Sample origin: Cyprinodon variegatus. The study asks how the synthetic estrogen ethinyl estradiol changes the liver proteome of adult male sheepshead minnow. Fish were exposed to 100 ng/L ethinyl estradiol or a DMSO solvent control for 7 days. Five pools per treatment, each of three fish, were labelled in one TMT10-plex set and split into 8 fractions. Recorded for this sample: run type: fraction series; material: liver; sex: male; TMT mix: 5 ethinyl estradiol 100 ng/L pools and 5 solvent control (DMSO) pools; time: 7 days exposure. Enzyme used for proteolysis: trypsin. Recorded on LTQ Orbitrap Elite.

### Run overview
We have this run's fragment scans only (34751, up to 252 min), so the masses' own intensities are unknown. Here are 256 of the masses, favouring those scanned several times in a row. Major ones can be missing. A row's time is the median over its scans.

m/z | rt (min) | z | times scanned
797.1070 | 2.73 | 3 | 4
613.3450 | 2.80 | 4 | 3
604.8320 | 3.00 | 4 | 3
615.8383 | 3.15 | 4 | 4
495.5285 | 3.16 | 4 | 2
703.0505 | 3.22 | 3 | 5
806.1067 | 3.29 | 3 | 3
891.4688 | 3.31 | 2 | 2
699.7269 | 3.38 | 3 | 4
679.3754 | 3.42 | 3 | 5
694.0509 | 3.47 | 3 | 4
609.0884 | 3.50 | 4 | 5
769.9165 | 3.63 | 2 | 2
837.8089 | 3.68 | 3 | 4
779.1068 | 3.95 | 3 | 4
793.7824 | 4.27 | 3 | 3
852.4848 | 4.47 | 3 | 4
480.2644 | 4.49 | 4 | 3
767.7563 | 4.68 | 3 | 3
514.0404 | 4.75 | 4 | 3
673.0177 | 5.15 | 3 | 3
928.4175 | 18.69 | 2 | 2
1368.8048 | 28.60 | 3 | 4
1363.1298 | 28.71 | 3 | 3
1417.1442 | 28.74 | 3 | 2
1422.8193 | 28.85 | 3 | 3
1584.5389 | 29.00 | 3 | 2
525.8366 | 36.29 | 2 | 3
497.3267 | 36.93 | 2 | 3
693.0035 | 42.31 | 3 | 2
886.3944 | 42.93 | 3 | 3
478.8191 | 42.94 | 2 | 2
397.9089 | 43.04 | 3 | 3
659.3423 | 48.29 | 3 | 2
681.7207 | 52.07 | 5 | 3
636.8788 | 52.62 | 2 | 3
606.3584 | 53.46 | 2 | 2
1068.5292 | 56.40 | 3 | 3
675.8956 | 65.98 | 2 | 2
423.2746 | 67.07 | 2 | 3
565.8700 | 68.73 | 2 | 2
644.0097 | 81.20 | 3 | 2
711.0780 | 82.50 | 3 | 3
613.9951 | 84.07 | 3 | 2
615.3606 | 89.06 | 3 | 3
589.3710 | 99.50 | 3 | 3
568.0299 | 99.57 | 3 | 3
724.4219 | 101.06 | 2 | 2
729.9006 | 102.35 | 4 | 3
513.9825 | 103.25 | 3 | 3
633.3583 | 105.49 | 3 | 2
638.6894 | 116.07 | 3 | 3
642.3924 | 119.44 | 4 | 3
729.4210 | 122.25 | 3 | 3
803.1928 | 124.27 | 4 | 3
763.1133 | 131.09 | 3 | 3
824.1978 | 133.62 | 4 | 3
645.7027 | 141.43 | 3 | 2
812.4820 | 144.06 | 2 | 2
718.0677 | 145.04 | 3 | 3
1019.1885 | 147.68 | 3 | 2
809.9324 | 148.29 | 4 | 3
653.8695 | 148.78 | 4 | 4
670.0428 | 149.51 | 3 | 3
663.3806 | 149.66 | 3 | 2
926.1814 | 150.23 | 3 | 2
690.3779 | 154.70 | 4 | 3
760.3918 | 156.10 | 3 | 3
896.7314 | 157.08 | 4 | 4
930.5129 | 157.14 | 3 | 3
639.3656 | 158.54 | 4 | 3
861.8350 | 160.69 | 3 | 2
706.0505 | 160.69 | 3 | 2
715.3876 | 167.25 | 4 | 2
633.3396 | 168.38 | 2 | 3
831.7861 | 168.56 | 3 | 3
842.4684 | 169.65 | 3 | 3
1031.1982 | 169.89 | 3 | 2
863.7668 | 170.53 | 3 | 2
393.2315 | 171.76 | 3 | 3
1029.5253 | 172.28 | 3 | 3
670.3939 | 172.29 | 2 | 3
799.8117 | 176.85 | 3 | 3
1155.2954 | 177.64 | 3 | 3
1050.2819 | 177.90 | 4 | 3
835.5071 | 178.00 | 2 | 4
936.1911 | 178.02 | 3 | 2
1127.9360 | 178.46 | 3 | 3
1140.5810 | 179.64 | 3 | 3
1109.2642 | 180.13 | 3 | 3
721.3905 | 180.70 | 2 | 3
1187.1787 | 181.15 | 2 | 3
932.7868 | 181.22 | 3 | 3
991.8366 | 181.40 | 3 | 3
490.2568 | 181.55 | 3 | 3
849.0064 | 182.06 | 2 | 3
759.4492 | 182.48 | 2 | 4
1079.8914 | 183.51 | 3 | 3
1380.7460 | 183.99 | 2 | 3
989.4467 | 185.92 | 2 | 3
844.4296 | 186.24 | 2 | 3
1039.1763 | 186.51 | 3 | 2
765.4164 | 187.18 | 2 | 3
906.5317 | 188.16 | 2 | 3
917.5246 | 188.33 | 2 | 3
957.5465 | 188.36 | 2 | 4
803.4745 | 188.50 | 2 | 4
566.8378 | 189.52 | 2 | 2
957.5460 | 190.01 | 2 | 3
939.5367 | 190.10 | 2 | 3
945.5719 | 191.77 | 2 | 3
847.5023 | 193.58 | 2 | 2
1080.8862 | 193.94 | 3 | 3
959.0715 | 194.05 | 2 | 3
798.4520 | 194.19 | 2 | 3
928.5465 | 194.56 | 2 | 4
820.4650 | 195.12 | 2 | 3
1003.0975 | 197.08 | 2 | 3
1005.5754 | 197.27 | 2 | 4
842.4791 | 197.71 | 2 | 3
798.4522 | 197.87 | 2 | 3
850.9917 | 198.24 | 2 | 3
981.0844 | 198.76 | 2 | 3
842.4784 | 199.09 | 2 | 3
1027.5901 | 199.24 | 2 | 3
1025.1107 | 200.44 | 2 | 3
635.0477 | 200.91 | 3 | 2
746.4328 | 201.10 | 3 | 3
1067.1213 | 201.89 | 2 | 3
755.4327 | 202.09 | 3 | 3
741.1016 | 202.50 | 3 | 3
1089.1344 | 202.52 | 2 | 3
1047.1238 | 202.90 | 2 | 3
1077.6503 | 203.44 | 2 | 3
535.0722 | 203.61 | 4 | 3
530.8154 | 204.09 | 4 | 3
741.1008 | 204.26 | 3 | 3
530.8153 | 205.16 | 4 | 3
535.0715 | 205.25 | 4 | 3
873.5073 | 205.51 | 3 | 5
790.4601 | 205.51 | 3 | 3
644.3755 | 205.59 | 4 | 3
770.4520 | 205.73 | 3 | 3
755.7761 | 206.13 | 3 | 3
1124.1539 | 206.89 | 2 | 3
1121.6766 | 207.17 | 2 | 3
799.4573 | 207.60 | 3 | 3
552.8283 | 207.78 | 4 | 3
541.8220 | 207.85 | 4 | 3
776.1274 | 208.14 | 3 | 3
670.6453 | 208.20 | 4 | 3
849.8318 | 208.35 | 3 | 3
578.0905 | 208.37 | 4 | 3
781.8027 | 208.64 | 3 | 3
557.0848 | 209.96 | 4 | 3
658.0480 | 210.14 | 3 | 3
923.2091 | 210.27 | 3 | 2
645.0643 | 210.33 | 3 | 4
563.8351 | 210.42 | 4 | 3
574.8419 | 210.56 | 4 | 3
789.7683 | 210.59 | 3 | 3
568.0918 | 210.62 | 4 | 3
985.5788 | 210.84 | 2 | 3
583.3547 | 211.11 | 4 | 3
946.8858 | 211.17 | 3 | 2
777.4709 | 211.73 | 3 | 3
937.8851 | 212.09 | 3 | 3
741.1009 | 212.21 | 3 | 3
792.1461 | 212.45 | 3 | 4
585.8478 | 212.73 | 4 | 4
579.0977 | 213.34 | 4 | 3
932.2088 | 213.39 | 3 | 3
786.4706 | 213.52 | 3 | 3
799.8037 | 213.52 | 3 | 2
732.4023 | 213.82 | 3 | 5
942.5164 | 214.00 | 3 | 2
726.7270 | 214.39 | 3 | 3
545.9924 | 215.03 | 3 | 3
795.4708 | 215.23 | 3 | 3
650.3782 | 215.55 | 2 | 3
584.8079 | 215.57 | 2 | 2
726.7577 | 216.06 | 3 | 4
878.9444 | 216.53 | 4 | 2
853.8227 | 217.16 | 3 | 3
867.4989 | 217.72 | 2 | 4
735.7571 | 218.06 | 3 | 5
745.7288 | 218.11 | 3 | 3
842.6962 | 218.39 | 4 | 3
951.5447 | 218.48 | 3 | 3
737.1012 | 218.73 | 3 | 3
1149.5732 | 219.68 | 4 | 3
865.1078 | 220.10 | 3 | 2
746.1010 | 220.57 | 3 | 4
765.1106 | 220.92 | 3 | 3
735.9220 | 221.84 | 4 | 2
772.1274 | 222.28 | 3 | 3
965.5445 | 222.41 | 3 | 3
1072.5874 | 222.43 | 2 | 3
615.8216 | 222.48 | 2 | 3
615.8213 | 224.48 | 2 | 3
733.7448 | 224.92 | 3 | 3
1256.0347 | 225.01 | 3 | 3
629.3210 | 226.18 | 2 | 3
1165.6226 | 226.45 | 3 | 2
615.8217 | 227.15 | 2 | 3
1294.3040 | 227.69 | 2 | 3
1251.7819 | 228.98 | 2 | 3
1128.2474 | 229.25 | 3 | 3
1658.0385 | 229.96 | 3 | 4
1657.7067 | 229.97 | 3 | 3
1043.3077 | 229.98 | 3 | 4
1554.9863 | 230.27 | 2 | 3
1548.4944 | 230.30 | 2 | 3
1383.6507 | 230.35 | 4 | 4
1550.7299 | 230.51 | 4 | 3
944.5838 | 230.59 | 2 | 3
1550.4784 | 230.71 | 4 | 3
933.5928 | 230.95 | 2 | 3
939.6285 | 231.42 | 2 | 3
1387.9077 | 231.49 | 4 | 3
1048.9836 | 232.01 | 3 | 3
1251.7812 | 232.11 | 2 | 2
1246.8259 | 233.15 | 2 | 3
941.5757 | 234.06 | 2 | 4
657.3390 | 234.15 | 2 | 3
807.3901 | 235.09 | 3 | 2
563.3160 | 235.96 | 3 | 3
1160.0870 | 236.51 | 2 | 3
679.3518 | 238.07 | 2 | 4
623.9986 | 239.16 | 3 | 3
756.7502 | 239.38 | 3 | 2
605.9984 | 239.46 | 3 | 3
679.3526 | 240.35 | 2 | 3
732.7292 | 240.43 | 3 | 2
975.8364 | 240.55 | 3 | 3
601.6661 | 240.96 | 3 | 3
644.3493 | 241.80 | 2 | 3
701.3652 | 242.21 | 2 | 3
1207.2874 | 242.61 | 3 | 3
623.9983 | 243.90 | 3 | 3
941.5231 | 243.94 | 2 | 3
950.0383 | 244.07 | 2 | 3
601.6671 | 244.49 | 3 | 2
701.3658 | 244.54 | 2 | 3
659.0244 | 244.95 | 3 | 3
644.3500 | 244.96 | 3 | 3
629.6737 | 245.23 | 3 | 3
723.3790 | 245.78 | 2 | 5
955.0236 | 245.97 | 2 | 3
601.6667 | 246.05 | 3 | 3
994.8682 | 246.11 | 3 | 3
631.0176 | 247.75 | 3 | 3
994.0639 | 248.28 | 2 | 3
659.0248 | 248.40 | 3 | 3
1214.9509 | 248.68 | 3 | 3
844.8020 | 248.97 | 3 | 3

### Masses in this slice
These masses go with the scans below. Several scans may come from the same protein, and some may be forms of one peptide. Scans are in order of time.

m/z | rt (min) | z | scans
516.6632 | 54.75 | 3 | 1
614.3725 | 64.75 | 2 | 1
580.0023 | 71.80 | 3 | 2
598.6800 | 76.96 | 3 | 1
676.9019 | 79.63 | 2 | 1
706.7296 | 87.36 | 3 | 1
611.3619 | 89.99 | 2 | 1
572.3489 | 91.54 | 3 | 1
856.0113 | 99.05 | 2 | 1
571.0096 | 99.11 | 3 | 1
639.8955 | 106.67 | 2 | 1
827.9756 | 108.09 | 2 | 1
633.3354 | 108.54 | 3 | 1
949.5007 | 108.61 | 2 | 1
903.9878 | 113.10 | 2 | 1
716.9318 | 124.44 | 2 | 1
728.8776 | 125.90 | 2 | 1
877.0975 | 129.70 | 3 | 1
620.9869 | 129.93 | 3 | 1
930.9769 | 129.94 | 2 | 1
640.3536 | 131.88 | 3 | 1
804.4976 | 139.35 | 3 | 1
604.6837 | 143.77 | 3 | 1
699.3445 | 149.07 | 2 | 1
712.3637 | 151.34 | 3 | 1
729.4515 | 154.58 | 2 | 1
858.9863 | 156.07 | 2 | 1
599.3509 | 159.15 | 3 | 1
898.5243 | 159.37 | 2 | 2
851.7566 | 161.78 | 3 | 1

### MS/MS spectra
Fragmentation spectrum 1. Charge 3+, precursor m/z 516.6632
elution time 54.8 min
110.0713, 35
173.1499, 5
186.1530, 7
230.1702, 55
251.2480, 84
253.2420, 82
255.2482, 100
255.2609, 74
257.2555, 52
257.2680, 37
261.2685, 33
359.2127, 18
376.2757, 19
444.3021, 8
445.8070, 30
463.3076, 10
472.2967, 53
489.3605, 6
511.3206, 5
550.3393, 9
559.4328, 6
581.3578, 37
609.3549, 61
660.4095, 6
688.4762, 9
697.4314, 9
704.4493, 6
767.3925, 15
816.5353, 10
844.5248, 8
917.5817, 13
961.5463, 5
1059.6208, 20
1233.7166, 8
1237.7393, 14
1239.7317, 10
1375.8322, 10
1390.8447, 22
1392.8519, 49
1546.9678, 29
Annotation: y1 = 376.2757, y2 = 489.3605, y4 = 704.4493, y6 = 961.5463, b3 = 844.5248, b5 = 1059.6208, a1 = 559.4328, a2 = 688.4762, a3 = 816.5353, whole tag = 230.1702
Sequence: (tmt)-K(tmt)EQTNLK(tmt)
Probability correct: 90%
Protein: Protein MIX23 (A0A3Q2DV27)

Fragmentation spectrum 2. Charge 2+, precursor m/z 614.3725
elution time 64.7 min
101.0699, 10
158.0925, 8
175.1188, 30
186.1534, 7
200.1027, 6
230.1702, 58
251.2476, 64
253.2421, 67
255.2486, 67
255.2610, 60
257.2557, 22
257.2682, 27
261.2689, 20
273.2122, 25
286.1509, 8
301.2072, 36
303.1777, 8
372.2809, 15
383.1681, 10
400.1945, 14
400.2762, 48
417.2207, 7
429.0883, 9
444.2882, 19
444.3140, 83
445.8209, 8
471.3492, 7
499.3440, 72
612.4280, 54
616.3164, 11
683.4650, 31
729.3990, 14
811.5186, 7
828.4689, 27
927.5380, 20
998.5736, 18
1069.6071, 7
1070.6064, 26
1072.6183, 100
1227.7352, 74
Annotation: y1 = 175.1188, y2 = 303.1777, y3 = 417.2207, y5 = 616.3164, y6 = 729.3990, y7 = 828.4689, y8 = 927.5380, b1 = 301.2072, b2 = 400.2762, b3 = 499.3440, b4 = 612.4280, b5 = 683.4650, b6 = 811.5186, y1-NH3 = 158.0925, y2-NH3 = 286.1509, y3-NH3 = 400.1945, a1 = 273.2122, a2 = 372.2809, a3 = 471.3492, p = 1227.7352, immonium Q = 101.0699, whole tag = 230.1702
Sequence: (tmt)-AVVLAQNQR
Probability correct: 99%
Protein: Coronin, actin binding protein, 1B (A0A3Q2FYQ0)

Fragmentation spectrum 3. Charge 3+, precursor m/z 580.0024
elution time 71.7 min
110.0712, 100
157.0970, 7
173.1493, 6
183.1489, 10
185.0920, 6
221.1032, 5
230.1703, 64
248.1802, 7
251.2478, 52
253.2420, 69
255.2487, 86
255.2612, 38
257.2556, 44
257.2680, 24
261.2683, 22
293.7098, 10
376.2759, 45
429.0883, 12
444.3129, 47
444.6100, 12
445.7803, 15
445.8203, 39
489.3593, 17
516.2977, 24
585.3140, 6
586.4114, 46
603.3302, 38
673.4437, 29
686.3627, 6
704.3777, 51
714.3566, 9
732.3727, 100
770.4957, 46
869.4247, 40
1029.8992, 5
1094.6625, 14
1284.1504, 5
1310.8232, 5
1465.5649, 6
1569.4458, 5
Annotation: y1 = 376.2759, y2 = 489.3593, y3 = 586.4114, y3++ = 293.7098, y4 = 673.4437, y5 = 770.4957, b4 = 516.2977, b5 = 603.3302, b6 = 732.3727, b7 = 869.4247, b5-H2O = 585.3140, b6-H2O = 714.3566, a6 = 704.3777, int. PS-CO = 157.0970, int. PS = 185.0920, immonium H = 110.0712, whole tag = 230.1703
Sequence: (tmt)-SGAASEHVPSPLK(tmt)
Probability correct: 99%
Protein: Hydroxymethylglutaryl-CoA synthase (A0A3Q2EHD3)

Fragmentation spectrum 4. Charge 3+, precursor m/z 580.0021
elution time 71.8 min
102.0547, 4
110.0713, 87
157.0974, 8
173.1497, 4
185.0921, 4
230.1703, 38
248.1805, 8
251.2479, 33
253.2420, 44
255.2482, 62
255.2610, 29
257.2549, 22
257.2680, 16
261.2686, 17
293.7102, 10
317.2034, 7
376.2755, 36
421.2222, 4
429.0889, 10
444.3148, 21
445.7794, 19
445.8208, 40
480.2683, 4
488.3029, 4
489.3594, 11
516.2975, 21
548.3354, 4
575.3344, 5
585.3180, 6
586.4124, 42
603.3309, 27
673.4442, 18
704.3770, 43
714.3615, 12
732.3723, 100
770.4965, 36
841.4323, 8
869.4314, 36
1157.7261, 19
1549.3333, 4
The same precursor as scan 3 and at about the same time. Recurring here: that scan's b6, b7, y1, y2, y3, y3++, y4 and y5.
Annotation: y1 = 376.2755, y2 = 489.3594, y3 = 586.4124, y3++ = 293.7102, y4 = 673.4442, y5 = 770.4965, b1 = 317.2034, b4 = 516.2975, b5 = 603.3309, b6 = 732.3723, b7 = 869.4314, b5-H2O = 585.3180, b6-H2O = 714.3615, a4 = 488.3029, a5 = 575.3344, a6 = 704.3770, a7 = 841.4323, int. PS-CO = 157.0974, int. PS = 185.0921, int. HVPS = 421.2222, immonium E = 102.0547, immonium H = 110.0713, whole tag = 230.1703
Sequence: (tmt)-SGAASEHVPSPLK(tmt)
Probability correct: 99%
Protein: Hydroxymethylglutaryl-CoA synthase (A0A3Q2EHD3)

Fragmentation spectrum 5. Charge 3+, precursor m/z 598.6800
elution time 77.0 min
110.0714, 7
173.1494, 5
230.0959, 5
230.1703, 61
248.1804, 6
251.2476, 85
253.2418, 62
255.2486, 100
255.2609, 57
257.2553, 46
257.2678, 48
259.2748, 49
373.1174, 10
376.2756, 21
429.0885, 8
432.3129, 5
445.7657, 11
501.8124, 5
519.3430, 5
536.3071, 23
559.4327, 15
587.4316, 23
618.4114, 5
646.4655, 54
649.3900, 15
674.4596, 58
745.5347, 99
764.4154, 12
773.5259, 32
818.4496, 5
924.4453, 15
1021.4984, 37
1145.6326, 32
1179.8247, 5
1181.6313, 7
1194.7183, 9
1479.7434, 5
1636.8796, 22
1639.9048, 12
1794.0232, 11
Annotation: y1 = 376.2756, y2 = 536.3071, y3 = 649.3900, y4 = 764.4154, y5 = 924.4453, y6 = 1021.4984, b1 = 587.4316, b2 = 674.4596, b3 = 773.5259, b6 = 1145.6326, a1 = 559.4327, a2 = 646.4655, a3 = 745.5347, p = 1794.0232, int. PC(cam)D = 373.1174, whole tag = 230.1703
Sequence: (tmt)-K(tmt)SVPC(cam)DLC(cam)K(tmt)
Probability correct: 99%
Protein: Prosaposin (A0A3Q2CDA2)

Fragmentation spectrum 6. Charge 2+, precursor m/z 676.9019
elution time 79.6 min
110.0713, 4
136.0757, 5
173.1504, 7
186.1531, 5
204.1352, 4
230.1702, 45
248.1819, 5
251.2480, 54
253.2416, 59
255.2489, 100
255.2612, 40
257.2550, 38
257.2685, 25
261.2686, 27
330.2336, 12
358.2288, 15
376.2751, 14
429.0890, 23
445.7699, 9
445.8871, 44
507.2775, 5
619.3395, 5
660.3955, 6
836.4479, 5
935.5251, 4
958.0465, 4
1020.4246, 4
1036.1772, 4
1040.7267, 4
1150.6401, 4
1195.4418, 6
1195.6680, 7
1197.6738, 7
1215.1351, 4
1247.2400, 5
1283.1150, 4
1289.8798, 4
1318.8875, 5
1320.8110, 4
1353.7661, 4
Annotation: none made
Sequence: no peptide assigned

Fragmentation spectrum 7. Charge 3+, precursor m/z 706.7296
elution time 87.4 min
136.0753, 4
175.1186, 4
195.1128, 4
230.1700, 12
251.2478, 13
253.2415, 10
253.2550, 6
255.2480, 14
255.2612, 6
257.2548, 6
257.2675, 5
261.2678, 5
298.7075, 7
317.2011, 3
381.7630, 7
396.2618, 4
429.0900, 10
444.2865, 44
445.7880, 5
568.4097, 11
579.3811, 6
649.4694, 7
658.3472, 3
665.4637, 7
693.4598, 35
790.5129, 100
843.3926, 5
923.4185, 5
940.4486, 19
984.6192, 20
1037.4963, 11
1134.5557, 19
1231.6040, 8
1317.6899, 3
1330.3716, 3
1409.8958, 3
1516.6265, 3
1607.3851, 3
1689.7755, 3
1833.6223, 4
Annotation: y1 = 175.1186, y7 = 843.3926, y8 = 940.4486, y9 = 1037.4963, y10 = 1134.5557, y11 = 1231.6040, b3++ = 298.7075, b4 = 693.4598, b5 = 790.5129, b6++ = 444.2865, b7 = 984.6192, y8-NH3 = 923.4185, b3-NH3 = 579.3811, a3 = 568.4097, a4 = 665.4637, int. PP = 195.1128, immonium Y = 136.0753, whole tag = 230.1700
Sequence: (tmt)-RPLPPPPPPPPSSYYAR
Probability correct: 99%
Protein: RNA binding motif protein 4.3 (A0A3Q2GF27)

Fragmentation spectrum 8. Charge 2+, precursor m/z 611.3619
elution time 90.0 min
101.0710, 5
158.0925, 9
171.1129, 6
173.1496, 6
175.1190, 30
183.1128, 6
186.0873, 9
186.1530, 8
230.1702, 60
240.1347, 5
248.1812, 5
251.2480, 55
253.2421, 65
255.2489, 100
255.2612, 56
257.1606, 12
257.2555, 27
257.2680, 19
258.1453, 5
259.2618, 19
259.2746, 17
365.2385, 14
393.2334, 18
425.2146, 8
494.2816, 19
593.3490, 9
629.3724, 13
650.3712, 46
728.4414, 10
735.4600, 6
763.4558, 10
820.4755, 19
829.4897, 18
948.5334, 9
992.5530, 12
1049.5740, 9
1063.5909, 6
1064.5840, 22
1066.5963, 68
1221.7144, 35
Annotation: y1 = 175.1190, y6 = 629.3724, y7 = 728.4414, y8 = 829.4897, b1 = 393.2334, b2 = 494.2816, b3 = 593.3490, b4 = 650.3712, b5 = 763.4558, b6 = 820.4755, b7 = 948.5334, y1-NH3 = 158.0925, y2-NH3 = 257.1606, a1 = 365.2385, a5 = 735.4600, p = 1221.7144, int. TVG-H2O = 240.1347, int. TVG = 258.1453, immonium Q = 101.0710, whole tag = 230.1702
Sequence: (tmt)-YTVGLGQVR
Probability correct: 99%
Protein: Hydroxymethylglutaryl-CoA synthase (A0A3Q2EHD3)

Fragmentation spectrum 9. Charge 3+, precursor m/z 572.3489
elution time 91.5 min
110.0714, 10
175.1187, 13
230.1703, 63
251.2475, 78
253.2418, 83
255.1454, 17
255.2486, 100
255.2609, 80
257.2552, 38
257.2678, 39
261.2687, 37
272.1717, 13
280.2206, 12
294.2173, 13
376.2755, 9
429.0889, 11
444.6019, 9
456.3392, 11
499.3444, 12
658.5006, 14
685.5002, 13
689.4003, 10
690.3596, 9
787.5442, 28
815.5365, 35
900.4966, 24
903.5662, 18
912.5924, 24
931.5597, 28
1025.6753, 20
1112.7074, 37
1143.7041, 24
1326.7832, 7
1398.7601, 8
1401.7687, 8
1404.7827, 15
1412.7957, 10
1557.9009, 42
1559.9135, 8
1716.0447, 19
Annotation: y1 = 175.1187, y2 = 272.1717, y6 = 690.3596, y8 = 900.4966, b1++ = 294.2173, b3 = 815.5365, b4 = 912.5924, b5 = 1025.6753, b6 = 1112.7074, y2-NH3 = 255.1454, b8-H2O = 1326.7832, a2 = 658.5006, a3 = 787.5442, whole tag = 230.1703
Sequence: (tmt)-K(tmt)VEPISMTVPR
Probability correct: 99%
Protein: Coronin, actin binding protein, 1B (A0A3Q2FYQ0)

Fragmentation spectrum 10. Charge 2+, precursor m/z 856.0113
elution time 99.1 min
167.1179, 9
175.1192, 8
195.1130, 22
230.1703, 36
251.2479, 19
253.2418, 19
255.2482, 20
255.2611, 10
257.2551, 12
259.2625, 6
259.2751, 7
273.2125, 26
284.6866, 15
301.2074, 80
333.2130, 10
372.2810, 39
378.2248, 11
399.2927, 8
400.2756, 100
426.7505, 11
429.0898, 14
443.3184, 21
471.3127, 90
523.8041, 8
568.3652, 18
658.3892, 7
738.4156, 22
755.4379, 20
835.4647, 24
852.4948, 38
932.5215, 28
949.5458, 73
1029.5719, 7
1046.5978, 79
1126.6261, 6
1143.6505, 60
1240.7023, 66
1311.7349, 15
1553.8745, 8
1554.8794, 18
Annotation: y1 = 175.1192, y6 = 658.3892, y7 = 755.4379, y7++ = 378.2248, y8 = 852.4948, y8++ = 426.7505, y9 = 949.5458, y10 = 1046.5978, y10++ = 523.8041, y11 = 1143.6505, y12 = 1240.7023, y13 = 1311.7349, b1 = 301.2074, b2 = 400.2756, b3 = 471.3127, b4 = 568.3652, y7-NH3 = 738.4156, y8-NH3 = 835.4647, y9-NH3 = 932.5215, y10-NH3 = 1029.5719, y11-NH3 = 1126.6261, a1 = 273.2125, a2 = 372.2810, a3 = 443.3184, int. PP-CO = 167.1179, int. PP = 195.1130, whole tag = 230.1703
Sequence: (tmt)-AVAPPPPPPPSSVIR
Probability correct: 99%
Protein: RNA binding motif protein 4.3 (A0A3Q2GF27)

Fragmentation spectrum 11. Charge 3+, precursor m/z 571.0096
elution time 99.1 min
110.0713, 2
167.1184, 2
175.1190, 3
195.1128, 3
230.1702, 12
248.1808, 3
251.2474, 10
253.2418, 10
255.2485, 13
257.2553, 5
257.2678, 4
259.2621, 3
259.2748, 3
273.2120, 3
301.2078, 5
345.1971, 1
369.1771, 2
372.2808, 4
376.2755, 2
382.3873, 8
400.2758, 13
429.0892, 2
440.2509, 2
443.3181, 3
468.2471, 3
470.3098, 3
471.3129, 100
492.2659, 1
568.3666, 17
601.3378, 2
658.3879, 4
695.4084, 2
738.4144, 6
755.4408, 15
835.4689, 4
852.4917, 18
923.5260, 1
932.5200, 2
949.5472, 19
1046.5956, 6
Same neutral mass as scan 10, at another charge and at about the same time. Shared peaks include scan 10's b3, b4, y1, y6, y7, y8, y9 and y10.
Annotation: y1 = 175.1190, y6 = 658.3879, y7 = 755.4408, y8 = 852.4917, y9 = 949.5472, y10 = 1046.5956, b1 = 301.2078, b2 = 400.2758, b3 = 471.3129, b4 = 568.3666, y7-NH3 = 738.4144, y8-NH3 = 835.4689, y9-NH3 = 932.5200, a1 = 273.2120, a2 = 372.2808, a3 = 443.3181, int. PP-CO = 167.1184, int. PP = 195.1128, int. PPSS = 369.1771, int. PPSSV = 468.2471, whole tag = 230.1702
Sequence: (tmt)-AVAPPPPPPPSSVIR
Probability correct: 99%
Protein: RNA binding motif protein 4.3 (A0A3Q2GF27)

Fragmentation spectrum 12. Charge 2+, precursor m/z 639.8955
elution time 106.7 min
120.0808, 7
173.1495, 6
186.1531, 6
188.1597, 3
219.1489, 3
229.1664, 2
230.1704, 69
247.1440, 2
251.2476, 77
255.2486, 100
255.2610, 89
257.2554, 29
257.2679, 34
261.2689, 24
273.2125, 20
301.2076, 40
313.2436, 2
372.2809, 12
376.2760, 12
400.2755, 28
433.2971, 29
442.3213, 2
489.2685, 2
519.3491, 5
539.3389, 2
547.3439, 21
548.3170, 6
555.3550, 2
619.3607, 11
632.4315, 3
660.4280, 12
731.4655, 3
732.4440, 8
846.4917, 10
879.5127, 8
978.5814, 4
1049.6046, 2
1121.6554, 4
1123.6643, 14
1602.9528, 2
Annotation: y1 = 376.2760, y2 = 433.2971, y4 = 619.3607, y5 = 732.4440, y6 = 879.5127, y7 = 978.5814, b1 = 301.2076, b2 = 400.2755, b3 = 547.3439, b4 = 660.4280, b5 = 731.4655, b6 = 846.4917, a1 = 273.2125, a2 = 372.2809, a3 = 519.3491, a4 = 632.4315, immonium F = 120.0808, whole tag = 230.1704
Sequence: (tmt)-AVFLADGK(tmt)
Probability correct: 99%
Protein: Coronin, actin binding protein, 1B (A0A3Q2FYQ0)

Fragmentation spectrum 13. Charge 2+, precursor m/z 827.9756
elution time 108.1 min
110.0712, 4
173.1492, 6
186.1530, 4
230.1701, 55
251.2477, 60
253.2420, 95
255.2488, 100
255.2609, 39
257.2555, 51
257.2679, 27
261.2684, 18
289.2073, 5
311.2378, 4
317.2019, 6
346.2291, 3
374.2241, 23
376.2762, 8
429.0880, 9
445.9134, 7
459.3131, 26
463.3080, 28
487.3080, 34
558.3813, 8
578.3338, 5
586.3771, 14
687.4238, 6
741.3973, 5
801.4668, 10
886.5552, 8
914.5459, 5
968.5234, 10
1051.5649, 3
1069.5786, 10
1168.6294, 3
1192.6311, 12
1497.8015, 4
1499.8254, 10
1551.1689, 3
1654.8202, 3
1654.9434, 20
Annotation: y1 = 376.2762, y2 = 463.3080, y3 = 578.3338, y4 = 741.3973, y7 = 968.5234, y8 = 1069.5786, b1 = 317.2019, b2 = 374.2241, b3 = 487.3080, b4 = 586.3771, b5 = 687.4238, b7 = 801.4668, b8 = 914.5459, b10 = 1192.6311, y8-H2O = 1051.5649, a1 = 289.2073, a2 = 346.2291, a3 = 459.3131, a4 = 558.3813, a8 = 886.5552, p = 1654.9434, whole tag = 230.1701
Sequence: (tmt)-SGLVTGGLYDSK(tmt)
Probability correct: 99%
Protein: Cathepsin B (A0A3Q2EKC1)

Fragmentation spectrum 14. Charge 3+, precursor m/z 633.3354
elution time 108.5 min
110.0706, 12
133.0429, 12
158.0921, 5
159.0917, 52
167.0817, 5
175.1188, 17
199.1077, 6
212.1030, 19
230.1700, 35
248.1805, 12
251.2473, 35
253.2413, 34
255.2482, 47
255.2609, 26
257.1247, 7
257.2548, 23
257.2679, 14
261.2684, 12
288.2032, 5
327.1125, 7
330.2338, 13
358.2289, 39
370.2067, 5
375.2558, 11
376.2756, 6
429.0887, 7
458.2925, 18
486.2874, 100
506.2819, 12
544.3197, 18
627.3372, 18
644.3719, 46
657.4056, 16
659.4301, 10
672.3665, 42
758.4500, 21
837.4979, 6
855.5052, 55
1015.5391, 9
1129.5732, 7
Annotation: y1 = 175.1188, y2 = 288.2032, y4 = 544.3197, y5 = 657.4056, y6 = 758.4500, y7 = 855.5052, y8 = 1015.5391, y9 = 1129.5732, b1 = 358.2289, b2 = 486.2874, b3 = 672.3665, y1-NH3 = 158.0921, y7-H2O = 837.4979, a1 = 330.2338, a2 = 458.2925, a3 = 644.3719, p-H2O+++ = 627.3372, int. PT = 199.1077, int. PN = 212.1030, int. QQ = 257.1247, int. LQQ = 370.2067, immonium C(cam) = 133.0429, immonium W = 159.0917, whole tag = 230.1700
Sequence: (tmt)-QQWPNC(cam)PTLQQIR
Probability correct: 99%
Protein: Cathepsin B (A0A3Q2EKC1)

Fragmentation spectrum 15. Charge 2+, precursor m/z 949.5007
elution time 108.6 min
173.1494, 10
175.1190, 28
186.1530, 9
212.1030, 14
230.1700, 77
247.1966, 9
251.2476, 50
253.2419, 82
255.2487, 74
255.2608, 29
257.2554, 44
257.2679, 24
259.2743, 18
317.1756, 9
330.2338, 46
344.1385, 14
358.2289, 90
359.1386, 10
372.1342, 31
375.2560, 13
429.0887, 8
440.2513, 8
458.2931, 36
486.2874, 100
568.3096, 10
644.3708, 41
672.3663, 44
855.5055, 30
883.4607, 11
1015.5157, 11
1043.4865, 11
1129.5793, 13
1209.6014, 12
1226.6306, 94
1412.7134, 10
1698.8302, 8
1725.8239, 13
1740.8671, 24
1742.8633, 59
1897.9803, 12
The same neutral mass as scan 14, in a different charge state and at about the same time. The peaks in common include that scan's b1, b2, b3, y1, y7 and y9.
Annotation: y1 = 175.1190, y7 = 855.5055, y9 = 1129.5793, y10 = 1226.6306, y11 = 1412.7134, b1 = 358.2289, b2 = 486.2874, b3 = 672.3663, b5 = 883.4607, b6 = 1043.4865, y10-NH3 = 1209.6014, a1 = 330.2338, a2 = 458.2931, a3 = 644.3708, p = 1897.9803, int. PN = 212.1030, int. C(cam)PT = 359.1386, int. PNC(cam) = 372.1342, int. PTLQ = 440.2513, int. PTLQQ = 568.3096, whole tag = 230.1700
Sequence: (tmt)-QQWPNC(cam)PTLQQIR
Probability correct: 99%
Protein: Cathepsin B (A0A3Q2EKC1)

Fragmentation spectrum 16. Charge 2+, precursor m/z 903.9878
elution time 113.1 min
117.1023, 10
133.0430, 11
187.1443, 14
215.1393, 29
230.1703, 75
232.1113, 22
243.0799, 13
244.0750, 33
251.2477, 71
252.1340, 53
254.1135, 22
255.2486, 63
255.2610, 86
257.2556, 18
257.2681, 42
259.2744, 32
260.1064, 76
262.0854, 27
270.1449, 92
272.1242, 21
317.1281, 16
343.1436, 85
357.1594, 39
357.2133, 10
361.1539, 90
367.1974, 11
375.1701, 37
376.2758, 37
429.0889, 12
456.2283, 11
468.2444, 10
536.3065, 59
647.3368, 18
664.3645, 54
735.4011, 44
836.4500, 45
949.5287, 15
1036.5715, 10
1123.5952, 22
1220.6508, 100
Annotation: y1 = 376.2758, y2 = 536.3065, y3 = 664.3645, y4 = 735.4011, y5 = 836.4500, y6 = 949.5287, y7 = 1036.5715, y8 = 1123.5952, y9 = 1220.6508, b2 = 260.1064, b3 = 361.1539, y3-NH3 = 647.3368, b3-H2O = 343.1436, b4-H2O = 456.2283, a2 = 232.1113, int. TL-CO = 187.1443, int. TL = 215.1393, int. C(cam)T-H2O = 244.0750, int. PSS-H2O = 254.1135, int. C(cam)T = 262.0854, int. PSS = 272.1242, int. C(cam)TL-H2O = 357.1594, int. C(cam)TL = 375.1701, immonium C(cam) = 133.0430, whole tag = 230.1703
Sequence: VC(cam)TLLPSSLTAQC(cam)K(tmt)
Probability correct: 99%
Protein: Prosaposin (A0A3Q2CDA2)

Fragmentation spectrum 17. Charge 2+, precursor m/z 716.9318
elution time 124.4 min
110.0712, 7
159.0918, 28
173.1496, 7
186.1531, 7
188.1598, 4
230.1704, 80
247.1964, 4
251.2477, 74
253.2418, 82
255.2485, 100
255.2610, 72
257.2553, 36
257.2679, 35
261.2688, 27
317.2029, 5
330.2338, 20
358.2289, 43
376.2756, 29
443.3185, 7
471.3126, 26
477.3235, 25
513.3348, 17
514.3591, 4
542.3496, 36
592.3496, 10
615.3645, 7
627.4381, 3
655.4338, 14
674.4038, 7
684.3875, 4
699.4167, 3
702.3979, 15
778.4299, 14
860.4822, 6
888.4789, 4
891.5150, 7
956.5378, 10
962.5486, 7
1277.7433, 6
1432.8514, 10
Annotation: y1 = 376.2756, y2 = 477.3235, y3 = 592.3496, y4 = 778.4299, y5 = 891.5150, y6 = 962.5486, b1 = 358.2289, b2 = 471.3126, b3 = 542.3496, b4 = 655.4338, b6 = 956.5378, a1 = 330.2338, a2 = 443.3185, a3 = 514.3591, a4 = 627.4381, p = 1432.8514, immonium W = 159.0918, whole tag = 230.1704
Sequence: (tmt)-QLALWDTK(tmt)
Probability correct: 99%
Protein: Coronin, actin binding protein, 1B (A0A3Q2FYQ0)
Apparently also in the isolation window: (tmt)-SQLGSWMSEPDWHK(tmt)/3 at m/z 716.03, with y2 = 513.3348, b4 = 615.3645, y3 = 699.4167, b5 = 702.3979, b6 = 888.4789

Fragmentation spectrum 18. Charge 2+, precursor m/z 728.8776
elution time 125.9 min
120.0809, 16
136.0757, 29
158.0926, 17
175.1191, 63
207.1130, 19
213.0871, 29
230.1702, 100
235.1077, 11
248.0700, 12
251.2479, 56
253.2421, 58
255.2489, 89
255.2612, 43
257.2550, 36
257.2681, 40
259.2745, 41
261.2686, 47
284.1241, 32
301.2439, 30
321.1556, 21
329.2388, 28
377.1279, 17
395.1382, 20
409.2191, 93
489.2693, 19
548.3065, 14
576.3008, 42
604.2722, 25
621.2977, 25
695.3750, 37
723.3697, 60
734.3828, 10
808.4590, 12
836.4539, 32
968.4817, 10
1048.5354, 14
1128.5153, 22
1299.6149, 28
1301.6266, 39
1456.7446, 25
Annotation: y1 = 175.1191, y3 = 409.2191, y5 = 621.2977, y6 = 734.3828, y8 = 968.4817, y9 = 1128.5153, b1 = 329.2388, b2 = 489.2693, b3 = 576.3008, b4 = 723.3697, b5 = 836.4539, b7 = 1048.5354, y1-NH3 = 158.0926, y2-NH3 = 321.1556, y5-NH3 = 604.2722, a1 = 301.2439, a3 = 548.3065, a4 = 695.3750, a5 = 808.4590, p = 1456.7446, int. SF-CO = 207.1130, int. PD = 213.0871, int. SF = 235.1077, int. C(cam)S = 248.0700, int. PDA = 284.1241, int. C(cam)SF-H2O = 377.1279, int. C(cam)SF = 395.1382, immonium F = 120.0809, immonium Y = 136.0757, whole tag = 230.1702
Sequence: (tmt)-VC(cam)SFLPDAYR
Probability correct: 99%
Protein: Prosaposin (A0A3Q2CDA2)

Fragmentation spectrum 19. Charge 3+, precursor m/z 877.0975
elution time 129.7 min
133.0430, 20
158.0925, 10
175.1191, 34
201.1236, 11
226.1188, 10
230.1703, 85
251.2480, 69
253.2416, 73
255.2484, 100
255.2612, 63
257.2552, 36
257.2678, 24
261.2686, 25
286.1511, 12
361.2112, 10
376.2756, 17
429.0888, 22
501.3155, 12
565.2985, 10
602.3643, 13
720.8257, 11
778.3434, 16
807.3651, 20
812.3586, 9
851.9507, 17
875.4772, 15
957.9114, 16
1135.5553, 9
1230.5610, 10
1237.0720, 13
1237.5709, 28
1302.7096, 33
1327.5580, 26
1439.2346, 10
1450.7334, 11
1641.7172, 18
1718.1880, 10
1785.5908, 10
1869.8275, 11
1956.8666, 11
Annotation: y1 = 175.1191, y4 = 501.3155, y5 = 602.3643, y7 = 875.4772, y11 = 1302.7096, y14++ = 851.9507, b1 = 361.2112, b3 = 565.2985, b5 = 812.3586, b9 = 1327.5580, b10++ = 720.8257, b12 = 1641.7172, b14++ = 957.9114, y1-NH3 = 158.0925, y2-NH3 = 286.1511, immonium C(cam) = 133.0430, whole tag = 230.1703
Sequence: (tmt)-MGFC(cam)SDREDINSLC(cam)LTVVQR
Probability correct: 99%
Protein: Hydroxymethylglutaryl-CoA synthase (A0A3Q2EHD3)

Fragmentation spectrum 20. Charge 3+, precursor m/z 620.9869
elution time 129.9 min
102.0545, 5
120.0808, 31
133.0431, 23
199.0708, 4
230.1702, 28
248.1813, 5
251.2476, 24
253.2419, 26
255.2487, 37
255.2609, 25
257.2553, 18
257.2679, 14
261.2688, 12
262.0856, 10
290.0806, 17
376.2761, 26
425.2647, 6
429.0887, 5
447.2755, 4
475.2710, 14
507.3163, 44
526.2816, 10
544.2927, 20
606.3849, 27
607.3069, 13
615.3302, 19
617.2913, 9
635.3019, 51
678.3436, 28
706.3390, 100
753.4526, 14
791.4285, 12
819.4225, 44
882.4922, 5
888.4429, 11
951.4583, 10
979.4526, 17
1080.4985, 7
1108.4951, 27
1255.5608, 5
Annotation: y1 = 376.2761, y2 = 507.3163, y3 = 606.3849, y4 = 753.4526, y5 = 882.4922, b3 = 475.2710, b4 = 635.3019, b5 = 706.3390, b6 = 819.4225, b7 = 979.4526, b8 = 1108.4951, b9 = 1255.5608, b4-H2O = 617.2913, a3 = 447.2755, a4 = 607.3069, a5 = 678.3436, a6 = 791.4285, a7 = 951.4583, a8 = 1080.4985, int. TC(cam) = 262.0856, int. C(cam)E = 290.0806, immonium E = 102.0545, immonium F = 120.0808, immonium C(cam) = 133.0431, whole tag = 230.1702
Sequence: (tmt)-SGTC(cam)AIC(cam)EFVMK(tmt)
Probability correct: 99%
Protein: Prosaposin (A0A3Q2CDA2)

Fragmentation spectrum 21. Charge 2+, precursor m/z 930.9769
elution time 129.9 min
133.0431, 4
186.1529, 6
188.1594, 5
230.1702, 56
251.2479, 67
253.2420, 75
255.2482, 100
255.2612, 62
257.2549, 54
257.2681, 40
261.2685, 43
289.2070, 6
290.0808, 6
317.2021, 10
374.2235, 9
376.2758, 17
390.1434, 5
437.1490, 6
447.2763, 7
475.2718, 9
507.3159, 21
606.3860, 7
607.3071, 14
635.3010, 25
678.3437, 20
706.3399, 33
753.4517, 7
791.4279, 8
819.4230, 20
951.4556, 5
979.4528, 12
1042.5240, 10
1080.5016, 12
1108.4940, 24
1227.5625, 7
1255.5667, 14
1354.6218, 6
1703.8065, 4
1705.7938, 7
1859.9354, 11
Same neutral mass as scan 20, in a different charge state and at about the same time. The peaks in common include that scan's b6, b7, b8, b9, y1, y2, y3 and y4.
Annotation: y1 = 376.2758, y2 = 507.3159, y3 = 606.3860, y4 = 753.4517, y6 = 1042.5240, b1 = 317.2021, b2 = 374.2235, b3 = 475.2718, b4 = 635.3010, b5 = 706.3399, b6 = 819.4230, b7 = 979.4528, b8 = 1108.4940, b9 = 1255.5667, b10 = 1354.6218, a1 = 289.2070, a3 = 447.2763, a4 = 607.3071, a5 = 678.3437, a6 = 791.4279, a7 = 951.4556, a8 = 1080.5016, a9 = 1227.5625, int. GTC(cam)A = 390.1434, int. C(cam)EF = 437.1490, immonium C(cam) = 133.0431, whole tag = 230.1702
Sequence: (tmt)-SGTC(cam)AIC(cam)EFVMK(tmt)
Probability correct: 99%
Protein: Prosaposin (A0A3Q2CDA2)

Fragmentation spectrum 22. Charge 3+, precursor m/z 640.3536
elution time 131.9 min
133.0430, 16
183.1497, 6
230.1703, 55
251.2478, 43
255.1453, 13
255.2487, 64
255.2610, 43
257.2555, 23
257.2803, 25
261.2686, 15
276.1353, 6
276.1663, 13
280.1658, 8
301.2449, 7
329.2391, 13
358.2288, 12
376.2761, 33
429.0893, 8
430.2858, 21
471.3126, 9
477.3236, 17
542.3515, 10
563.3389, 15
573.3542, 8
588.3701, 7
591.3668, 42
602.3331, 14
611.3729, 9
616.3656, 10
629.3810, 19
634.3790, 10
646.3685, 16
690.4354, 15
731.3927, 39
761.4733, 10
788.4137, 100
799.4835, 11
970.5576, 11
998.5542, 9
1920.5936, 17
Annotation: y1 = 376.2761, y2 = 477.3236, y3 = 591.3668, y4 = 690.4354, y5 = 761.4733, b1 = 329.2391, b2 = 430.2858, b3 = 616.3656, b4 = 731.3927, b5 = 788.4137, b7 = 998.5542, y3-H2O = 573.3542, a1 = 301.2449, a3 = 588.3701, a7 = 970.5576, immonium C(cam) = 133.0430, whole tag = 230.1703
Sequence: (tmt)-VTWDGPLC(cam)AVNTK(tmt)
Probability correct: 99%
Protein: Coronin, actin binding protein, 1B (A0A3Q2FYQ0)

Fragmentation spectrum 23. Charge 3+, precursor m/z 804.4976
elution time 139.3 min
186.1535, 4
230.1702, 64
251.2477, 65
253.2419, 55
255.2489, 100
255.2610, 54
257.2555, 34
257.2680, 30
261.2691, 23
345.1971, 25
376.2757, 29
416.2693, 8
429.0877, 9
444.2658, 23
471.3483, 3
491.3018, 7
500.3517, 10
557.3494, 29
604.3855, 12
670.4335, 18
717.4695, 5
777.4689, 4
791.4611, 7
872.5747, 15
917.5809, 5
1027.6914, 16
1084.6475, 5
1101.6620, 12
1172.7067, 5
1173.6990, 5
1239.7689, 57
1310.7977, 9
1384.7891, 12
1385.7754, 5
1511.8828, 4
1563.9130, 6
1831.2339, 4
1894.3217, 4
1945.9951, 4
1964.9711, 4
Annotation: y1 = 376.2757, y2 = 491.3018, y3 = 604.3855, y4 = 717.4695, y6 = 917.5809, y8 = 1101.6620, y9 = 1172.7067, y11 = 1384.7891, b1 = 345.1971, b2 = 444.2658, b3 = 557.3494, b4 = 670.4335, b5 = 1027.6914, b7 = 1239.7689, b8 = 1310.7977, b11++ = 791.4611, y8-NH3 = 1084.6475, b11-H2O = 1563.9130, a2 = 416.2693, whole tag = 230.1702
Sequence: (tmt)-DVIIK(tmt)PDAPSSLLLDK(tmt)
Probability correct: 99%
Protein: Geranylgeranyl transferase type-2 subunit beta (A0A3Q2D953)

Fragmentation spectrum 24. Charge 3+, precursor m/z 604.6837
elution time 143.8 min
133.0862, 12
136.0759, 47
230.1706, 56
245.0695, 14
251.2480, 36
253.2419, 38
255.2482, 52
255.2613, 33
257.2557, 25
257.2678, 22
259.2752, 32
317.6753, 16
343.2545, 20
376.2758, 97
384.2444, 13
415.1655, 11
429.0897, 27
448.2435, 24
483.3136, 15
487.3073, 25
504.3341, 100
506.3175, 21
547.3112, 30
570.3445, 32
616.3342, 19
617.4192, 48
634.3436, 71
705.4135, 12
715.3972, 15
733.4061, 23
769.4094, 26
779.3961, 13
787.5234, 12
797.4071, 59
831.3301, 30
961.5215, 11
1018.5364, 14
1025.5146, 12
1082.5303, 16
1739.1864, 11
Annotation: y1 = 376.2758, y2 = 504.3341, y3 = 617.4192, y5 = 787.5234, b2 = 448.2435, b3 = 547.3112, b4 = 634.3436, b5 = 797.4071, b7 = 1025.5146, b8 = 1082.5303, y2-NH3 = 487.3073, b2-CH4SO = 384.2444, b3-CH4SO = 483.3136, b4-CH4SO = 570.3445, b4-H2O = 616.3342, b5-CH4SO = 733.4061, b5-H2O = 779.3961, b7-CH4SO = 961.5215, b8-CH4SO = 1018.5364, a5 = 769.4094, immonium Y = 136.0759, whole tag = 230.1706
Sequence: (tmt)-M(ox)AVSYIDGILQK(tmt)
Probability correct: 99%
Protein: Prosaposin (A0A3Q2CDA2)

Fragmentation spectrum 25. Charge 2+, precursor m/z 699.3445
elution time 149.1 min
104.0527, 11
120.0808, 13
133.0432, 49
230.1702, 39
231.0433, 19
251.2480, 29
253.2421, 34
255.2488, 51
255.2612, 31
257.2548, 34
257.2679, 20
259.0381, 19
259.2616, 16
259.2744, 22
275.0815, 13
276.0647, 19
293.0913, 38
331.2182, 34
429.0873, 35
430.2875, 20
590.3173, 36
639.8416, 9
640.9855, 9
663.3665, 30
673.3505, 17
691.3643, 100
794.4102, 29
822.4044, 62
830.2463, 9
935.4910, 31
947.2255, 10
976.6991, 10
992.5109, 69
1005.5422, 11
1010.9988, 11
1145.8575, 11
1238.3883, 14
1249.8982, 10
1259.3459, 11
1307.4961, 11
Annotation: y2 = 293.0913, b1 = 331.2182, b2 = 430.2875, b3 = 590.3173, b4 = 691.3643, b5 = 822.4044, b6 = 935.4910, b7 = 992.5109, y2-H2O = 275.0815, y2-NH3 = 276.0647, b4-H2O = 673.3505, a4 = 663.3665, a5 = 794.4102, immonium M = 104.0527, immonium C(cam) = 133.0432, whole tag = 230.1702
Sequence: (tmt)-TVC(cam)TMLGLC(cam)N
Probability correct: 99%
Protein: Prosaposin (A0A3Q2CDA2)

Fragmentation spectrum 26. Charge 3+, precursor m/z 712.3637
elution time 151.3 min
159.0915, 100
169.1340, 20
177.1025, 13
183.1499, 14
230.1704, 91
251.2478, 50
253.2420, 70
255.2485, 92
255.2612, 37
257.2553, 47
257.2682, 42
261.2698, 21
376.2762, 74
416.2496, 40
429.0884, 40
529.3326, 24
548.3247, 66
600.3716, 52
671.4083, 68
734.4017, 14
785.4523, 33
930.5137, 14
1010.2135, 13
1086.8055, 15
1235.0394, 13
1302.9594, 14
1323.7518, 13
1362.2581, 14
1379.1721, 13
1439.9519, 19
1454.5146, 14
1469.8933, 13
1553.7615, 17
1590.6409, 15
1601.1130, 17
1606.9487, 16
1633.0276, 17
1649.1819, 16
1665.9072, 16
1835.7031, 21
Annotation: y1 = 376.2762, y3 = 548.3247, y4 = 734.4017, b1 = 416.2496, b2 = 529.3326, b3 = 600.3716, b4 = 671.4083, b5 = 785.4523, immonium W = 159.0915, whole tag = 230.1704
Sequence: (tmt)-WLAANSWNNDWGDK(tmt)
Probability correct: 99%
Protein: Cathepsin B (A0A3Q2EKC1)

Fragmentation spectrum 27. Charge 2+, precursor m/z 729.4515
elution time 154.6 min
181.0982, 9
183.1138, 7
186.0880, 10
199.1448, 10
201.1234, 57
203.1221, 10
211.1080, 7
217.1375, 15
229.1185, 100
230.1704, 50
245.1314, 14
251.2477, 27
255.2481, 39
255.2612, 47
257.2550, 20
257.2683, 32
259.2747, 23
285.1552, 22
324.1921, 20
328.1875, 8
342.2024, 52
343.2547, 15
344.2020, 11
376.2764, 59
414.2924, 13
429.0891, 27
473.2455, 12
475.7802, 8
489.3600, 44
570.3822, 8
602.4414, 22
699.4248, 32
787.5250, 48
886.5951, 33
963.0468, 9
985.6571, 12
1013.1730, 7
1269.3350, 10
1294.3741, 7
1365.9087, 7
Annotation: y1 = 376.2764, y2 = 489.3600, y3 = 602.4414, y5 = 787.5250, y6 = 886.5951, y7 = 985.6571, b2 = 229.1185, b3 = 342.2024, b4 = 473.2455, b2-H2O = 211.1080, b3-H2O = 324.1921, a2 = 201.1234, int. GQ = 186.0880, int. VV = 199.1448, int. LM-CO = 217.1375, int. LM = 245.1314, int. VGQ = 285.1552, int. VLM = 344.2020, whole tag = 230.1704
Sequence: EVLMVVGQLLK(tmt)
Probability correct: 99%
Protein: Prosaposin (A0A3Q2CDA2)

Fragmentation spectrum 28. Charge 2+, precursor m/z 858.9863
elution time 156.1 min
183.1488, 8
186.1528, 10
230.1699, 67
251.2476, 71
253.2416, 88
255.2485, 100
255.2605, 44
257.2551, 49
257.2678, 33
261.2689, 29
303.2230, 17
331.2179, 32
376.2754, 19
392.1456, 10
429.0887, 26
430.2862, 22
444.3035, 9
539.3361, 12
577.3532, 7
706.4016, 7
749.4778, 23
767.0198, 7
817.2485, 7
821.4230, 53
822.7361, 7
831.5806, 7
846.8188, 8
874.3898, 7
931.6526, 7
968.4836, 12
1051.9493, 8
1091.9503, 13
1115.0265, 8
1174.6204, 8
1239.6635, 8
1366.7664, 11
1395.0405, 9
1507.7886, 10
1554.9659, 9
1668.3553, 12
Annotation: y1 = 376.2754, y2 = 539.3361, y4 = 749.4778, b1 = 331.2179, b2 = 430.2862, b3 = 577.3532, b4 = 706.4016, b5 = 821.4230, b6 = 968.4836, a1 = 303.2230, int. FED = 392.1456, whole tag = 230.1699
Sequence: (tmt)-TVFEDFPLYK(tmt)
Probability correct: 99%
Protein: Cathepsin B (A0A3Q2EKC1)

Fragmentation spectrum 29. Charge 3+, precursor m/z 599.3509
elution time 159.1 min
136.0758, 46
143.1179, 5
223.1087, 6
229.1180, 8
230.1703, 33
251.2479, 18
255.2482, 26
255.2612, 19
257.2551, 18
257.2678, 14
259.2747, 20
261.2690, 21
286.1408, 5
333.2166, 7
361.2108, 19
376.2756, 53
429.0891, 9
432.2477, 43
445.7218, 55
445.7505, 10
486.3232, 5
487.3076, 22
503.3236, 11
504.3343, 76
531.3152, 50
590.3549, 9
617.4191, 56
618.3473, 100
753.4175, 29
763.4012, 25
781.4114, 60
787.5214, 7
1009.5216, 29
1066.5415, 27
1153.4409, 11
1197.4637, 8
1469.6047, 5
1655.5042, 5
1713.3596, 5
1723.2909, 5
Against scan 24, the neutral mass is about 16.00 Da lighter. Recurring here: that scan's y1, y2, y3 and y5. Shifted by that mass: that scan's b2 to 432.2477, b3 to 531.3152, b4 to 618.3473, b5 to 781.4114, b7 to 1009.5216.
Annotation: y1 = 376.2756, y2 = 504.3343, y3 = 617.4191, y5 = 787.5214, b1 = 361.2108, b2 = 432.2477, b3 = 531.3152, b4 = 618.3473, b5 = 781.4114, b7 = 1009.5216, b8 = 1066.5415, y2-H2O = 486.3232, y2-NH3 = 487.3076, b5-H2O = 763.4012, a1 = 333.2166, a3 = 503.3236, a4 = 590.3549, a5 = 753.4175, int. ID = 229.1180, int. IDG = 286.1408, immonium Y = 136.0758, whole tag = 230.1703
Sequence: (tmt)-MAVSYIDGILQK(tmt)
Probability correct: 99%
Protein: Prosaposin (A0A3Q2CDA2)

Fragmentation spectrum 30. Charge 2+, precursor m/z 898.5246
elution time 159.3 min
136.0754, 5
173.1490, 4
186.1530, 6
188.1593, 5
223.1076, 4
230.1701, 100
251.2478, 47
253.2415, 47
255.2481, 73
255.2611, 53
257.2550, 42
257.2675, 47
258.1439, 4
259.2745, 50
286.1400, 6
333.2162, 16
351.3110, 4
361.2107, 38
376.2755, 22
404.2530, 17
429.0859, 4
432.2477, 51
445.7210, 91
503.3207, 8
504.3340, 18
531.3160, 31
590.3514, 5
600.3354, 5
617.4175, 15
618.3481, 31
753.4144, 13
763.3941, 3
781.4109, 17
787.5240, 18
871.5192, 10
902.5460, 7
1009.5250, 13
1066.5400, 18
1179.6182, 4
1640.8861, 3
Same neutral mass as scan 29, at another charge and at about the same time. The peaks in common include that scan's b4, b5, b7, b8, y1, y2, y3 and y5.
Annotation: y1 = 376.2755, y2 = 504.3340, y3 = 617.4175, y5 = 787.5240, y6 = 902.5460, b1 = 361.2107, b2 = 432.2477, b3 = 531.3160, b4 = 618.3481, b5 = 781.4109, b7 = 1009.5250, b8 = 1066.5400, b9 = 1179.6182, b4-H2O = 600.3354, b5-H2O = 763.3941, a1 = 333.2162, a2 = 404.2530, a3 = 503.3207, a4 = 590.3514, a5 = 753.4144, int. AVS = 258.1439, int. IDG = 286.1400, immonium Y = 136.0754, whole tag = 230.1701
Sequence: (tmt)-MAVSYIDGILQK(tmt)
Probability correct: 99%
Protein: Prosaposin (A0A3Q2CDA2)

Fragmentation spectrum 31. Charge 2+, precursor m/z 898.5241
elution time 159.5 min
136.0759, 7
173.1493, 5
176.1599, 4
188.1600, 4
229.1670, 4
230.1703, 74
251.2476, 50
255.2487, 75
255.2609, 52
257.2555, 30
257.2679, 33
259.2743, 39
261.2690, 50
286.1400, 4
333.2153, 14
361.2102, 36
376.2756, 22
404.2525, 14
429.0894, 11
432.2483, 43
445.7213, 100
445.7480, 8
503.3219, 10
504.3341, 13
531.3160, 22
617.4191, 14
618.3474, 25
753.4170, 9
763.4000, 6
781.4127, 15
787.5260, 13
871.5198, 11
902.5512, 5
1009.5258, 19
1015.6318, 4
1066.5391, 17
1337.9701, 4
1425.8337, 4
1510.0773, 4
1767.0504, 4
Same precursor as scan 30 and at about the same time. Shared peaks include scan 30's b5, b7, b8, y1, y2, y3, y5 and y6.
Annotation: y1 = 376.2756, y2 = 504.3341, y3 = 617.4191, y5 = 787.5260, y6 = 902.5512, y7 = 1015.6318, b1 = 361.2102, b2 = 432.2483, b3 = 531.3160, b4 = 618.3474, b5 = 781.4127, b7 = 1009.5258, b8 = 1066.5391, b5-H2O = 763.4000, a1 = 333.2153, a2 = 404.2525, a3 = 503.3219, a5 = 753.4170, int. IDG = 286.1400, immonium Y = 136.0759, whole tag = 230.1703
Sequence: (tmt)-MAVSYIDGILQK(tmt)
Probability correct: 99%
Protein: Prosaposin (A0A3Q2CDA2)

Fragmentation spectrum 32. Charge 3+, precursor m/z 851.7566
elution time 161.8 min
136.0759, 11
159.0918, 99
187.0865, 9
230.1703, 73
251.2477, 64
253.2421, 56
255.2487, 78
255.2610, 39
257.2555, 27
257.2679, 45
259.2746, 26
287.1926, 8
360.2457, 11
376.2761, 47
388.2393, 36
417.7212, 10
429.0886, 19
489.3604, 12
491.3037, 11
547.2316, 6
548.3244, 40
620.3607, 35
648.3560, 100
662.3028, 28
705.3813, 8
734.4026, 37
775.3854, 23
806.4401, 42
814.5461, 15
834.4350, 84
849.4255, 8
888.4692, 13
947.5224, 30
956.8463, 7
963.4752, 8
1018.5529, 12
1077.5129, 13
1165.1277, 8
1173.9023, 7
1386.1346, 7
Against scan 26, this peptide measures about 418.18 Da heavier. Shared peaks include scan 26's y1, y3 and y4. Shifted by that mass: that scan's b1 to 834.4350 (b5 here), b2 to 947.5224 (b6 here), b3 to 1018.5529 (b7 here).
Annotation: y1 = 376.2761, y2 = 491.3037, y3 = 548.3244, y4 = 734.4026, y5 = 849.4255, y6 = 963.4752, y7 = 1077.5129, b1 = 287.1926, b2 = 388.2393, b4 = 648.3560, b5 = 834.4350, b6 = 947.5224, b7 = 1018.5529, a2 = 360.2457, a4 = 620.3607, a5 = 806.4401, immonium Y = 136.0759, immonium W = 159.0918, whole tag = 230.1703
Sequence: (tmt)-GTPYWLAANSWNNDWGDK(tmt)
Probability correct: 99%
Protein: Cathepsin B (A0A3Q2EKC1)

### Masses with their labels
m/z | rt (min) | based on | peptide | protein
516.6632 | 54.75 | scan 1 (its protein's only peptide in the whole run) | (tmt)-K(tmt)EQTNLK(tmt) | Protein MIX23 (A0A3Q2DV27) (rests on one peptide)
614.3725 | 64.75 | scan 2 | (tmt)-AVVLAQNQR | Coronin, actin binding protein, 1B (A0A3Q2FYQ0)
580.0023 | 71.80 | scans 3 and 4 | (tmt)-SGAASEHVPSPLK(tmt) | Hydroxymethylglutaryl-CoA synthase (A0A3Q2EHD3)
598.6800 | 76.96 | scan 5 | (tmt)-K(tmt)SVPC(cam)DLC(cam)K(tmt) | Prosaposin (A0A3Q2CDA2)
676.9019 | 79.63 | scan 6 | unknown | -
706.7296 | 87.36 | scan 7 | (tmt)-RPLPPPPPPPPSSYYAR | RNA binding motif protein 4.3 (A0A3Q2GF27)
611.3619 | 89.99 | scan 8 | (tmt)-YTVGLGQVR | Hydroxymethylglutaryl-CoA synthase (A0A3Q2EHD3)
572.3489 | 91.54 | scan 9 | (tmt)-K(tmt)VEPISMTVPR | Coronin, actin binding protein, 1B (A0A3Q2FYQ0)
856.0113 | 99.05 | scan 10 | (tmt)-AVAPPPPPPPSSVIR | RNA binding motif protein 4.3 (A0A3Q2GF27)
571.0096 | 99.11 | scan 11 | (tmt)-AVAPPPPPPPSSVIR | RNA binding motif protein 4.3 (A0A3Q2GF27)
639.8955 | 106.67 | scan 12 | (tmt)-AVFLADGK(tmt) | Coronin, actin binding protein, 1B (A0A3Q2FYQ0)
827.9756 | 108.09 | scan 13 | (tmt)-SGLVTGGLYDSK(tmt) | Cathepsin B (A0A3Q2EKC1)
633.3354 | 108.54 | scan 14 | (tmt)-QQWPNC(cam)PTLQQIR | Cathepsin B (A0A3Q2EKC1)
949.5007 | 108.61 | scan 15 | (tmt)-QQWPNC(cam)PTLQQIR | Cathepsin B (A0A3Q2EKC1)
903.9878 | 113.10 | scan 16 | VC(cam)TLLPSSLTAQC(cam)K(tmt) | Prosaposin (A0A3Q2CDA2)
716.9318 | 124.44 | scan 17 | (tmt)-QLALWDTK(tmt) | Coronin, actin binding protein, 1B (A0A3Q2FYQ0)
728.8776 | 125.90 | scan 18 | (tmt)-VC(cam)SFLPDAYR | Prosaposin (A0A3Q2CDA2)
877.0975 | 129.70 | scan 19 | (tmt)-MGFC(cam)SDREDINSLC(cam)LTVVQR | Hydroxymethylglutaryl-CoA synthase (A0A3Q2EHD3)
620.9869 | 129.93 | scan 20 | (tmt)-SGTC(cam)AIC(cam)EFVMK(tmt) | Prosaposin (A0A3Q2CDA2)
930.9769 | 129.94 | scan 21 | (tmt)-SGTC(cam)AIC(cam)EFVMK(tmt) | Prosaposin (A0A3Q2CDA2)
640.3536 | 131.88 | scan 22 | (tmt)-VTWDGPLC(cam)AVNTK(tmt) | Coronin, actin binding protein, 1B (A0A3Q2FYQ0)
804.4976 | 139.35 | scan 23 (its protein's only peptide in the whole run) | (tmt)-DVIIK(tmt)PDAPSSLLLDK(tmt) | Geranylgeranyl transferase type-2 subunit beta (A0A3Q2D953) (rests on one peptide)
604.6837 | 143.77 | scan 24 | (tmt)-M(ox)AVSYIDGILQK(tmt) | Prosaposin (A0A3Q2CDA2)
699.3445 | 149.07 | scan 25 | (tmt)-TVC(cam)TMLGLC(cam)N | Prosaposin (A0A3Q2CDA2)
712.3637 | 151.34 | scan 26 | (tmt)-WLAANSWNNDWGDK(tmt) | Cathepsin B (A0A3Q2EKC1)
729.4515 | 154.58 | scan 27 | EVLMVVGQLLK(tmt) | Prosaposin (A0A3Q2CDA2)
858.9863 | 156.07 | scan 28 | (tmt)-TVFEDFPLYK(tmt) | Cathepsin B (A0A3Q2EKC1)
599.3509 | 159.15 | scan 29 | (tmt)-MAVSYIDGILQK(tmt) | Prosaposin (A0A3Q2CDA2)
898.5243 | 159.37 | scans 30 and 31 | (tmt)-MAVSYIDGILQK(tmt) | Prosaposin (A0A3Q2CDA2)
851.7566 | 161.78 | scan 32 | (tmt)-GTPYWLAANSWNNDWGDK(tmt) | Cathepsin B (A0A3Q2EKC1)

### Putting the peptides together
- Scans 2, 9, 12, 17 and 22: 5 peptides of Coronin, actin binding protein, 1B (A0A3Q2FYQ0). These scans cover residues 35-47, 210-217, 230-237, 328-338 and 448-456 of its 472 residues.
- Scans 3, 4, 8 and 19: 3 peptides of Hydroxymethylglutaryl-CoA synthase (A0A3Q2EHD3). These scans cover residues 86-114 and 524-536 of its 554 residues.
- Scans 5, 16, 18, 20, 21, 24, 25, 27, 29, 30 and 31: 7 peptides of Prosaposin (A0A3Q2CDA2). These scans cover residues 57-76, 324-335, 357-370, 392-401, 427-438 and 452-461 of its 537 residues.
- Scans 7, 10 and 11: 2 peptides of RNA binding motif protein 4.3 (A0A3Q2GF27). These scans cover residues 245-259 and 273-289 of its 340 residues.
- Scans 13, 14, 15, 26, 28 and 32: 5 peptides of Cathepsin B (A0A3Q2EKC1). These scans cover residues 94-106, 170-181, 259-268 and 295-312 of its 337 residues.